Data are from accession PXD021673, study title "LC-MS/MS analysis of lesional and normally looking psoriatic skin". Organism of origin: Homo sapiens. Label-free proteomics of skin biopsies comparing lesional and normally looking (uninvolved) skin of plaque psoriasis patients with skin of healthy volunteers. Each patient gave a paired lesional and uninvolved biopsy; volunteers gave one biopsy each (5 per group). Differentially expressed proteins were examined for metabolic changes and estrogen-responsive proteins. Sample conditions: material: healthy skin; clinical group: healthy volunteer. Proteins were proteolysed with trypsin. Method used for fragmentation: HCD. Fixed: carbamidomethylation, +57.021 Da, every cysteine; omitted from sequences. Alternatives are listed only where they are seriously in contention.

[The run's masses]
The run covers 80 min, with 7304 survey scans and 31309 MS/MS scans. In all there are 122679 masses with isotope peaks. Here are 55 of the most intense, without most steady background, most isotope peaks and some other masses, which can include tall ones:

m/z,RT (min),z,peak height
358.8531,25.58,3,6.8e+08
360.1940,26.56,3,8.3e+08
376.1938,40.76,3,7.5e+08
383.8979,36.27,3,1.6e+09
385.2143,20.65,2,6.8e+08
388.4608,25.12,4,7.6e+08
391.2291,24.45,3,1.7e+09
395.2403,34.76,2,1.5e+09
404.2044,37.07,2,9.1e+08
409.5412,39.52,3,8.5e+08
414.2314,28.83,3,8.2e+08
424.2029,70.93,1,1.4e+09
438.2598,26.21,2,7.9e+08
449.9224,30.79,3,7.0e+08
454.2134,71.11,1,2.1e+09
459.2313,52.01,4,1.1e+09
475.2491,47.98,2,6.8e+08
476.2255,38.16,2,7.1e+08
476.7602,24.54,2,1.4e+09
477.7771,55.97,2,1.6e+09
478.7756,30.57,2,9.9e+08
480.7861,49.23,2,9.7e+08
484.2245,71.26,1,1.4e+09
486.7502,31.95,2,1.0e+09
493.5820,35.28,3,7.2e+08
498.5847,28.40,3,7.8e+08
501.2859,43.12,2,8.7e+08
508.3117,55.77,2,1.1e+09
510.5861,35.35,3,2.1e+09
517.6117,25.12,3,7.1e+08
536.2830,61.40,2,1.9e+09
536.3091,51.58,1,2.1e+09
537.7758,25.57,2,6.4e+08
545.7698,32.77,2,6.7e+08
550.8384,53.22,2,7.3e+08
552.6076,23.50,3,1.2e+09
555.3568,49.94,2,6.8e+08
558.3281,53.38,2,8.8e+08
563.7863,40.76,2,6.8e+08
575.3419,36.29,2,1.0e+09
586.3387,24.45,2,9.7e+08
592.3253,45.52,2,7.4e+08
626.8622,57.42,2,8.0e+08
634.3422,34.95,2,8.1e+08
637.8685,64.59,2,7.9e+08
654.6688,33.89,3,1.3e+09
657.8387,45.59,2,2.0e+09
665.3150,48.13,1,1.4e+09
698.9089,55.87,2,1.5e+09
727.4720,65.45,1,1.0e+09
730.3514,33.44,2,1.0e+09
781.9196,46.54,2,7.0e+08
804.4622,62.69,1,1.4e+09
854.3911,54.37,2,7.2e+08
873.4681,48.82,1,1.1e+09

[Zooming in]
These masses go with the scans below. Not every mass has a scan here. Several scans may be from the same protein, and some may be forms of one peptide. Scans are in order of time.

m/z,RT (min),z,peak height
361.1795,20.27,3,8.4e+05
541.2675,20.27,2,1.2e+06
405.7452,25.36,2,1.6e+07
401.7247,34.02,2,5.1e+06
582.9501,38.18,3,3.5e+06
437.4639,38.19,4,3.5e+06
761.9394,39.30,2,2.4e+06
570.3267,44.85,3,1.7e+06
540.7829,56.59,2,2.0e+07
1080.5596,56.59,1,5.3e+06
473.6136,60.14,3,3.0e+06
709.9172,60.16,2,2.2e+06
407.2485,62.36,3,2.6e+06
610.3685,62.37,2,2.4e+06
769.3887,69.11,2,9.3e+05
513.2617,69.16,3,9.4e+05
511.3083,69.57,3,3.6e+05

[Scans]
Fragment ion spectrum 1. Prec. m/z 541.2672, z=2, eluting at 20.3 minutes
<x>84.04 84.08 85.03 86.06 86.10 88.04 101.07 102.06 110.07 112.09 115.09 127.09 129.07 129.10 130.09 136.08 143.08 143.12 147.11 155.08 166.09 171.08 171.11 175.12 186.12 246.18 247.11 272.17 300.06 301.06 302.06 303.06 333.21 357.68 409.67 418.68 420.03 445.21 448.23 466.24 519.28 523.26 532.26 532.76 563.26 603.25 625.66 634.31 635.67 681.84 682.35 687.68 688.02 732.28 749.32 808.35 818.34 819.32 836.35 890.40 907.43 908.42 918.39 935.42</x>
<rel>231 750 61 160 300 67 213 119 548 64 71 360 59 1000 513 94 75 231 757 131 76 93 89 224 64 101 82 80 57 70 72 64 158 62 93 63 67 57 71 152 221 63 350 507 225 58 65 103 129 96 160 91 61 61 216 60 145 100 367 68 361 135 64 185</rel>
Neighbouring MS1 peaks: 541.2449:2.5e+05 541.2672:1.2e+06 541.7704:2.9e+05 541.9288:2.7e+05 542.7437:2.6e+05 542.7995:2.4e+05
Best match: QYRN(deam)GESVK
Chance of being right: 99%
Source protein: Complement C4-A (C4A, P0C0L4) (or a close relative)
Fragment annotation: 84.04 (imm. E-H2O), 84.08 (imm. K-NH3), 101.07 (a1), 102.06 (imm. E), 112.09 (imm. R-NH3), 129.10 (y1-H2O), 130.09 (y1-NH3), 136.08 (imm. Y), 147.11 (y1), 246.18 (y2), 333.21 (y3), 409.67 (b7-H2O(2+)), 418.68 (b7(2+)), 448.23 (b3), 519.28 (y5), 532.26 (parent-H2O(2+)), 532.76 (parent-NH3(2+)), 563.26 (b4), 603.25 (b5-NH3), 634.31 (y6), 749.32 (b6), 808.35 (a7), 818.34 (b7-H2O), 819.32 (b7-NH3), 836.35 (b7), 907.43 (a8), 918.39 (b8-NH3), 935.42 (b8)

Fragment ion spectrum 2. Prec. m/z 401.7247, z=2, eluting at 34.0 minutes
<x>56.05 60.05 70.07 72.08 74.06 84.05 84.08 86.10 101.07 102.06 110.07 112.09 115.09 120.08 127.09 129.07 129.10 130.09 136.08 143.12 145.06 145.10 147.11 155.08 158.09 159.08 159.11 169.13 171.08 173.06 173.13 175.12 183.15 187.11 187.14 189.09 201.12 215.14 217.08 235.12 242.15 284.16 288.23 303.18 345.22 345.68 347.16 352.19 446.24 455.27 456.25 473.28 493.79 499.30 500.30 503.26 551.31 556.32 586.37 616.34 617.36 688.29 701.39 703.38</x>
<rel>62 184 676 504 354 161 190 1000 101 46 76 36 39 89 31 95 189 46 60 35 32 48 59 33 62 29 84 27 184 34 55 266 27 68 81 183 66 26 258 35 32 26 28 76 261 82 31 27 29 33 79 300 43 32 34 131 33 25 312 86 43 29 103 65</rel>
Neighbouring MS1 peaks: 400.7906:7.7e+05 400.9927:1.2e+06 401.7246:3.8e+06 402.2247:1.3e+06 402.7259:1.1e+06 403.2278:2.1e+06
Best match: TDLQGLR
Chance of being right: 99%
Source protein: Complement C4-A (C4A, P0C0L4) (or a close relative)
Fragment annotation: 74.06 (a1), 84.05 (imm. Q-NH3), 86.10 (imm. L/I), 101.07 (imm. Q), 112.09 (imm. R-NH3), 158.09 (y1-NH3), 175.12 (y1), 189.09 (a2), 217.08 (b2), 242.15 (int LQ), 345.22 (y3), 455.27 (y4-H2O), 456.25 (y4-NH3), 473.28 (y4), 586.37 (y5), 701.39 (y6)

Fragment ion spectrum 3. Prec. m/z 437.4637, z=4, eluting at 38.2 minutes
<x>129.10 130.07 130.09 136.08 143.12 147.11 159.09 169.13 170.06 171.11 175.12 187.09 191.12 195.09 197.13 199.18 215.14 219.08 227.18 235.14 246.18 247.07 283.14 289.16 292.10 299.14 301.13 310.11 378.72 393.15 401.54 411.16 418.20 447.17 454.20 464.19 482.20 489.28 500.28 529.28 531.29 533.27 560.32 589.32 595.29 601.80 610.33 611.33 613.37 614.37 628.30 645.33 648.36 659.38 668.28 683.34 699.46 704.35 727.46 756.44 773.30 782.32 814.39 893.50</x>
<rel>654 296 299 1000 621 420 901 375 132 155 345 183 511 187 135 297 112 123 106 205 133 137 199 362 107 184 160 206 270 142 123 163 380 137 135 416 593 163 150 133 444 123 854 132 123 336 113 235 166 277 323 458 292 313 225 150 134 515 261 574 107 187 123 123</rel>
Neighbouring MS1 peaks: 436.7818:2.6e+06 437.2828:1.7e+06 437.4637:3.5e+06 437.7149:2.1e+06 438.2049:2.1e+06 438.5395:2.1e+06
Best match: AFYYHGDHPVANSLR
Chance of being right: 99%
Source protein: Complement C4-A (C4A, P0C0L4) (or a close relative)
Fragment annotation: 136.08 (imm. Y), 175.12 (y1), 191.12 (a2), 310.11 (int HGD), 378.72 (y7(2+)), 401.54 (y11(3+)), 447.17 (int HGDH), 464.19 (int YYH), 489.28 (y4), 533.27 (y10(2+)), 560.32 (y5), 601.80 (y11(2+)), 659.38 (y6), 683.34 (y12(2+)), 756.44 (y7), 893.50 (y8)

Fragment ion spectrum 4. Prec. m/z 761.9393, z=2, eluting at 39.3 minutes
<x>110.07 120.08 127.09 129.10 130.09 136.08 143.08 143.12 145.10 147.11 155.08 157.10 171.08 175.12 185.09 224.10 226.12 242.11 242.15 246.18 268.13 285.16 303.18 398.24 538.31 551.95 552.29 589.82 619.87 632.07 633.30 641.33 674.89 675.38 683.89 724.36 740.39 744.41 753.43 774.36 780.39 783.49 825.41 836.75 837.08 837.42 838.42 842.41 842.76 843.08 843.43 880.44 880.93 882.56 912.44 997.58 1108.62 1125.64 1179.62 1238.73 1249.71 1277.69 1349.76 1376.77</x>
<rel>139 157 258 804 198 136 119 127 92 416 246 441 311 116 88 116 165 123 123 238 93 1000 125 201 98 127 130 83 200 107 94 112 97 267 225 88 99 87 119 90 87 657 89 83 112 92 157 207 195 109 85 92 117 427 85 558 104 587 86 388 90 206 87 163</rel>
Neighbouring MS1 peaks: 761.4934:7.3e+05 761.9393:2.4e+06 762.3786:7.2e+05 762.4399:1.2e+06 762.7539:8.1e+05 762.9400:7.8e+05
Best match: GVQLQDVPRGQVVK
Chance of being right: 99%
Source protein: Complement C4-A (C4A, P0C0L4) (or a close relative)
Fragment annotation: 129.10 (a2), 130.09 (y1-NH3), 147.11 (y1), 157.10 (b2), 242.15 (int QL), 246.18 (y2), 268.13 (b3-NH3), 285.16 (b3), 398.24 (b4), 538.31 (int PRGQV), 589.82 (b11(2+)), 619.87 (y11(2+)), 641.33 (b6), 674.89 (y12-H2O(2+)), 675.38 (y12-NH3(2+)), 683.89 (y12(2+)), 740.39 (b7), 753.43 (parent-NH3(2+)), 783.49 (y7), 882.56 (y8), 997.58 (y9), 1108.62 (y10-NH3), 1125.64 (y10), 1238.73 (y11), 1249.71 (a12), 1277.69 (b12), 1349.76 (y12-NH3), 1376.77 (b13)

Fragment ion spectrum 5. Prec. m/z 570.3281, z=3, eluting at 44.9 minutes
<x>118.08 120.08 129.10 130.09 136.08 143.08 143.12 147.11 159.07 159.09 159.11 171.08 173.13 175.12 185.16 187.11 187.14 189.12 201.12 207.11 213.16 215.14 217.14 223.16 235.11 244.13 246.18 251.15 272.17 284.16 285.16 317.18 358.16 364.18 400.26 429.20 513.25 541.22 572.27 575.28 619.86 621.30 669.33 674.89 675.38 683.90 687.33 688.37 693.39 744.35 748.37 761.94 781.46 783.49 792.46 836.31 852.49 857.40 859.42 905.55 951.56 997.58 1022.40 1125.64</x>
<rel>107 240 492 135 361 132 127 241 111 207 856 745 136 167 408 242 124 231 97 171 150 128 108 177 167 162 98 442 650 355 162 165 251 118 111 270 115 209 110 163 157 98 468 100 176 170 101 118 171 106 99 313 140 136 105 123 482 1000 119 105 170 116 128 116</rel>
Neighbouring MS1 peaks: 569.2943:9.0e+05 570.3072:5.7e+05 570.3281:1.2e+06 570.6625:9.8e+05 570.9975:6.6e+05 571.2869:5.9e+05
Against scan 4, the neutral mass is about 186.10 Da heavier. Shared peaks include that scan's y1, y2, y7, y9, y10, y11(2+) and y12(2+).
Best match: SVGVQLQDVPRGQVVK
Chance of being right: 99%
Source protein: Complement C4-A (C4A, P0C0L4) (or a close relative)
Fragment annotation: 129.10 (y1-H2O), 130.09 (y1-NH3), 147.11 (y1), 159.11 (a2), 173.13 (y3(2+)), 187.11 (b2), 244.13 (b3), 246.18 (y2), 619.86 (y11(2+)), 674.89 (y12-H2O(2+)), 675.38 (y12-NH3(2+)), 683.90 (y12(2+)), 761.94 (y14(2+)), 783.49 (y7), 997.58 (y9), 1125.64 (y10)

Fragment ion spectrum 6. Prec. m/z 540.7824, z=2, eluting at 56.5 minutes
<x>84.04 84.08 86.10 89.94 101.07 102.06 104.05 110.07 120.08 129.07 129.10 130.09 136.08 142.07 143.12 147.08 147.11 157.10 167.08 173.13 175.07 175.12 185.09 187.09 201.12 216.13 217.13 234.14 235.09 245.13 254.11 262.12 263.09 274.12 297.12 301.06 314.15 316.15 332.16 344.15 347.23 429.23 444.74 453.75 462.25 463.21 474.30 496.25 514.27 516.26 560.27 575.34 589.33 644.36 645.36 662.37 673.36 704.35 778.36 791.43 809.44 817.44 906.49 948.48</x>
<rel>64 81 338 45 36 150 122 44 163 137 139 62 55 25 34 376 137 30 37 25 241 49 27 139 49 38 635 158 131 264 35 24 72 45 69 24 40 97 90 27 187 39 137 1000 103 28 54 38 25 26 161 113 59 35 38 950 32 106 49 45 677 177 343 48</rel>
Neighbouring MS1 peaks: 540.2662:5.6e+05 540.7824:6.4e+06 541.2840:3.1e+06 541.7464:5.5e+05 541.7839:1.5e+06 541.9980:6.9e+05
Best match: SSPFSLDLSK
Chance of being right: 99%
Source protein: Complement C4-A (C4A, P0C0L4) (or a close relative)
Fragment annotation: 84.08 (imm. K-NH3), 86.10 (imm. L/I), 120.08 (imm. F), 129.10 (y1-H2O), 130.09 (y1-NH3), 147.08 (a2), 147.11 (y1), 157.10 (int SP-CO), 167.08 (int SP-H2O), 173.13 (int SL-CO), 175.07 (b2), 185.09 (int SP), 201.12 (int SL), 216.13 (y2-H2O), 217.13 (int PF-CO), 234.14 (y2), 245.13 (int PF), 254.11 (b3-H2O), 314.15 (int SPF-H2O), 316.15 (int SLD), 332.16 (int SPF), 347.23 (y3), 429.23 (int SLDL), 444.74 (y8-H2O(2+)), 453.75 (y8(2+)), 462.25 (y4), 560.27 (int PFSLD), 575.34 (y5), 644.36 (y6-H2O), 662.37 (y6), 673.36 (int PFSLDL), 791.43 (y7-H2O), 809.44 (y7), 906.49 (y8)

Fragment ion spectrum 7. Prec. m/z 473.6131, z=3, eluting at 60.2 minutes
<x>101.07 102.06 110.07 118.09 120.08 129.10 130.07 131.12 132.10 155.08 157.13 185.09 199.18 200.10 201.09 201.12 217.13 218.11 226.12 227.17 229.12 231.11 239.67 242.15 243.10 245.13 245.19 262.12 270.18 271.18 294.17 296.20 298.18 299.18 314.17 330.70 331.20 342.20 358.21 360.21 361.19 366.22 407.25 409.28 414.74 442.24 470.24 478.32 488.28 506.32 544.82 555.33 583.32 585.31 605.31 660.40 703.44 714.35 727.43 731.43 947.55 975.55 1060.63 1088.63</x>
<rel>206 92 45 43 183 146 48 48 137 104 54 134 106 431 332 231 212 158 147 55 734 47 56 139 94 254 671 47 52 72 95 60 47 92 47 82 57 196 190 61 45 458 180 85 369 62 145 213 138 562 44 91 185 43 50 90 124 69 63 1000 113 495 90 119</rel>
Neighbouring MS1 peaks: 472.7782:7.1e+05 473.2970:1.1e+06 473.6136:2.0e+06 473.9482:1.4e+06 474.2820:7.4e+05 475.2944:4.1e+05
Best match: RHLVPGAPFLLQA
Chance of being right: 99%
Source protein: Complement C4-A (C4A, P0C0L4) (or a close relative)
Fragment annotation: 101.07 (imm. Q), 110.07 (imm. H), 120.08 (imm. F), 155.08 (int PG), 199.18 (int LL-CO), 200.10 (y2-H2O), 201.09 (y2-NH3), 217.13 (int PF-CO), 218.11 (y2), 226.12 (int PGA), 227.17 (int LL), 242.15 (int LQ), 245.13 (int PF), 294.17 (b2), 314.17 (y3-NH3), 330.70 (b6(2+)), 331.20 (y3), 358.21 (int PFL), 366.22 (b7(2+)), 407.25 (b3), 414.74 (b8(2+)), 470.24 (int PGAPF), 478.32 (a4), 488.28 (b9(2+)), 506.32 (b4), 544.82 (b10(2+)), 583.32 (int PGAPFL), 660.40 (b6), 703.44 (a7), 731.43 (b7), 947.55 (a9), 975.55 (b9), 1060.63 (a10), 1088.63 (b10)

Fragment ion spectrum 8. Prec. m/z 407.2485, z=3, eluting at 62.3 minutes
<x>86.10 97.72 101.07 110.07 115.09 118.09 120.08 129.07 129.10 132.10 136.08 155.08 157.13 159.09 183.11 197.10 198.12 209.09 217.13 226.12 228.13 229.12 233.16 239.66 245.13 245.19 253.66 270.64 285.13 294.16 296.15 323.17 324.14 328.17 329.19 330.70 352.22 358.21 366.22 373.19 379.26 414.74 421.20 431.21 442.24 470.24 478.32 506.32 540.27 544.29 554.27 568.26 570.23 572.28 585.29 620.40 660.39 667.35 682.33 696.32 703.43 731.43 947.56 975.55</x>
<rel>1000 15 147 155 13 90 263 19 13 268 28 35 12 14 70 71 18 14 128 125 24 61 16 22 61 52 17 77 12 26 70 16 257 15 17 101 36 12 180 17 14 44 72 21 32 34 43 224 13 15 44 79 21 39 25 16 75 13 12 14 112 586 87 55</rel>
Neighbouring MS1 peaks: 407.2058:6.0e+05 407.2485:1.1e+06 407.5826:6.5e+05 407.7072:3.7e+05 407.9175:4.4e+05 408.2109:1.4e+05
Compared with scan 7, this peptide measures about 199.09 Da lighter. The peaks in common include scan 7's b2, b4, b6, b6(2+), b7, b7(2+), b8(2+) and b9. Shifted by that mass: that scan's y3 to 132.10 (y1 here).
Best match: RHLVPGAPFLL
Chance of being right: 99%
Source protein: Complement C4-A (C4A, P0C0L4) (or a close relative)
Fragment annotation: 86.10 (imm. L/I), 101.07 (int GA-CO), 110.07 (imm. H), 120.08 (imm. F), 129.07 (int GA), 132.10 (y1), 155.08 (int PG), 217.13 (int PF-CO), 226.12 (int PGA), 245.13 (int PF), 245.19 (y2), 253.66 (b4(2+)), 294.16 (b2), 323.17 (int PGAP), 330.70 (b6(2+)), 358.21 (int PFL), 366.22 (b7(2+)), 373.19 (int GAPF), 379.26 (a3), 414.74 (b8(2+)), 470.24 (int PGAPF), 478.32 (a4), 506.32 (b4), 660.39 (b6), 703.43 (a7), 731.43 (b7), 947.56 (a9), 975.55 (b9)

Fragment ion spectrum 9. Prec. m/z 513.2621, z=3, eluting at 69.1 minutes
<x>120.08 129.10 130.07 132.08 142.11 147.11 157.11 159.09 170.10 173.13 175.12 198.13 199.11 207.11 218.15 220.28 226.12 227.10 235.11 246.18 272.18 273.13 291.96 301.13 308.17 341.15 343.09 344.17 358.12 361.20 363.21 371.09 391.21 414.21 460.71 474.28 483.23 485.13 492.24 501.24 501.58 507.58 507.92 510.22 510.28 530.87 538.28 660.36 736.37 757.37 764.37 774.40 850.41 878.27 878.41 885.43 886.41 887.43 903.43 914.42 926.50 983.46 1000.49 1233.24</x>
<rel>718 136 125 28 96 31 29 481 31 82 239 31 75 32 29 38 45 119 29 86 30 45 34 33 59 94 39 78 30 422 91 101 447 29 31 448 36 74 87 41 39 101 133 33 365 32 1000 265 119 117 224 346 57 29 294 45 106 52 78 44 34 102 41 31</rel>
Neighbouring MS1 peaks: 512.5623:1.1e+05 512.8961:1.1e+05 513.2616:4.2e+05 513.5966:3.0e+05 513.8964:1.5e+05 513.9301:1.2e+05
Best match: RSFFPENWLWR
Chance of being right: 99%
Source protein: Complement C4-A (C4A, P0C0L4) (or a close relative)
Fragment annotation: 120.08 (imm. F), 157.11 (y1-H2O), 159.09 (imm. W), 175.12 (y1), 199.11 (int PE-CO), 207.11 (int SF-CO), 227.10 (int PE), 235.11 (int SF), 273.13 (int NW-CO), 301.13 (int NW), 341.15 (int PEN), 344.17 (y2-NH3), 361.20 (y2), 363.21 (a3), 391.21 (b3), 414.21 (int NWL), 474.28 (y3), 492.24 (y7-NH3(2+)), 507.58 (parent-NH3(3+)), 507.92 (parent-NH3(3+) isotope), 510.28 (a4), 538.28 (b4), 660.36 (y4), 736.37 (a6), 757.37 (y5-NH3), 764.37 (b6), 774.40 (y5), 878.41 (b7), 885.43 (y6-H2O), 886.41 (y6-NH3), 983.46 (y7-NH3)

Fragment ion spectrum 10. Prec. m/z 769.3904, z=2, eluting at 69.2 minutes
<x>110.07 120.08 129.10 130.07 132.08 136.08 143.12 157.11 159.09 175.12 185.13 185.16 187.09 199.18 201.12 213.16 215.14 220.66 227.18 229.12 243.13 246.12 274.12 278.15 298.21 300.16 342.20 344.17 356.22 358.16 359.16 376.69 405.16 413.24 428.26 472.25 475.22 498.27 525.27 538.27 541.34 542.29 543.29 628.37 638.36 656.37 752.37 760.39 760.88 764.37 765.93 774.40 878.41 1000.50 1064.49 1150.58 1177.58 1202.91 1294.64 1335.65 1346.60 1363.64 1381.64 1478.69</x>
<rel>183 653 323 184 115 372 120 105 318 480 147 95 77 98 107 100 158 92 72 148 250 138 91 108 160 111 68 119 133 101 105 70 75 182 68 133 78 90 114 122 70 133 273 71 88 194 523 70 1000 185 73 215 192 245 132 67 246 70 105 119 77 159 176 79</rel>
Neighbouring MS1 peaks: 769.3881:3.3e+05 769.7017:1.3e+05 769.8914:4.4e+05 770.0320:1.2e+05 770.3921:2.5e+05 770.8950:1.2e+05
The same neutral mass as scan 9, in a different charge state and at about the same time. The peaks in common include scan 9's b4, b6, b7, y1 and y5.
Best match: RSFFPENWLWR
Chance of being right: 99%
Source protein: Complement C4-A (C4A, P0C0L4) (or a close relative)
Fragment annotation: 120.08 (imm. F), 157.11 (y1-H2O), 159.09 (imm. W), 175.12 (y1), 344.17 (y2-NH3), 538.27 (b4), 760.39 (parent-H2O(2+)), 760.88 (parent-NH3(2+)), 764.37 (b6), 774.40 (y5), 878.41 (b7), 1000.50 (y7), 1064.49 (b8), 1177.58 (b9), 1294.64 (y9), 1335.65 (a10), 1363.64 (b10), 1381.64 (y10)

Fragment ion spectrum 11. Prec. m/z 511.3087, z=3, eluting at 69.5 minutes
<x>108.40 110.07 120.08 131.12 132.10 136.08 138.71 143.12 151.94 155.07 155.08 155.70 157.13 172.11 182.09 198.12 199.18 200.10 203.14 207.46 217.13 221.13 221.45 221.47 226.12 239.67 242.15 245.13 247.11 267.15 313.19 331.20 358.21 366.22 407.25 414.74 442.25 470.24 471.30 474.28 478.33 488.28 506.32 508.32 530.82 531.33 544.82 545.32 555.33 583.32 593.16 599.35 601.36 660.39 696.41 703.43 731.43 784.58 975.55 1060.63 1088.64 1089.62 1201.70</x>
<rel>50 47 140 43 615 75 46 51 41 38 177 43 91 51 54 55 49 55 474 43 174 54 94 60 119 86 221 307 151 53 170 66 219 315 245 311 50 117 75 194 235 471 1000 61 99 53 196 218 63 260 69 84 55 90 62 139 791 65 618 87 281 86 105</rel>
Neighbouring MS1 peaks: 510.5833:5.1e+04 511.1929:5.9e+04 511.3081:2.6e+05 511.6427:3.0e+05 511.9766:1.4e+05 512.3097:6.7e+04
Compared with scan 7, this peptide measures about 113.09 Da heavier. Shared peaks include scan 7's b6, b7, b7(2+), b8(2+), b9, b9(2+), b10 and b10(2+). Shifted by that mass: scan 7's y2 to 331.20 (y3 here).
Best match: RHLVPGAPFLLQAL
Chance of being right: 99%
Source protein: Complement C4-A (C4A, P0C0L4) (or a close relative)
Fragment annotation: 110.07 (imm. H), 120.08 (imm. F), 132.10 (y1), 155.08 (int PG), 172.11 (int QA-CO), 200.10 (int QA), 203.14 (y2), 217.13 (int PF-CO), 226.12 (int PGA), 242.15 (int LQ), 245.13 (int PF), 313.19 (y3-H2O), 331.20 (y3), 358.21 (int PFL), 366.22 (b7(2+)), 407.25 (b3), 414.74 (b8(2+)), 470.24 (int PGAPF), 471.30 (int PFLL), 488.28 (b9(2+)), 506.32 (b4), 544.82 (b10(2+)), 545.32 (b10(2+) isotope), 583.32 (int PGAPFL), 599.35 (int PFLLQ), 601.36 (b11(2+)), 660.39 (b6), 703.43 (a7), 731.43 (b7), 975.55 (b9), 1088.64 (b10)

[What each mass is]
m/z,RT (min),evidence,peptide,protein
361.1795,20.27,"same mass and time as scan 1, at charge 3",QYRN(deam)GESVK,C4A (or a close relative)
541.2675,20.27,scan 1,QYRN(deam)GESVK,C4A (or a close relative)
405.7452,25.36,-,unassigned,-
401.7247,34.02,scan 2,TDLQGLR,C4A (or a close relative)
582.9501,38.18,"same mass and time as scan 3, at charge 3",AFYYHGDHPVANSLR,C4A (or a close relative)
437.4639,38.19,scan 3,AFYYHGDHPVANSLR,C4A (or a close relative)
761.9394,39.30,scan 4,GVQLQDVPRGQVVK,C4A (or a close relative)
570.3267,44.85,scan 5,SVGVQLQDVPRGQVVK,C4A (or a close relative)
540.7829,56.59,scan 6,SSPFSLDLSK,C4A (or a close relative)
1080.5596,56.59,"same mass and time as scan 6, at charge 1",SSPFSLDLSK,C4A (or a close relative)
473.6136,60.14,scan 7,RHLVPGAPFLLQA,C4A (or a close relative)
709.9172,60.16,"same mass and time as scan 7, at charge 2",RHLVPGAPFLLQA,C4A (or a close relative)
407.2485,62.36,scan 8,RHLVPGAPFLL,C4A (or a close relative)
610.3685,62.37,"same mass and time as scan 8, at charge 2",RHLVPGAPFLL,C4A (or a close relative)
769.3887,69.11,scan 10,RSFFPENWLWR,C4A (or a close relative)
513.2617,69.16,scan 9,RSFFPENWLWR,C4A (or a close relative)
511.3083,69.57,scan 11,RHLVPGAPFLLQAL,C4A (or a close relative)

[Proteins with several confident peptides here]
- Scans 1, 2, 3, 4, 5, 6, 7, 8, 9, 10 and 11: 10 peptides of Complement C4-A (C4A, P0C0L4). These scans cover residues 38-53, 331-337, 364-373, 376-389, 545-559, 580-588 and 775-785 of its 1744 residues. Each could also come from a close relative.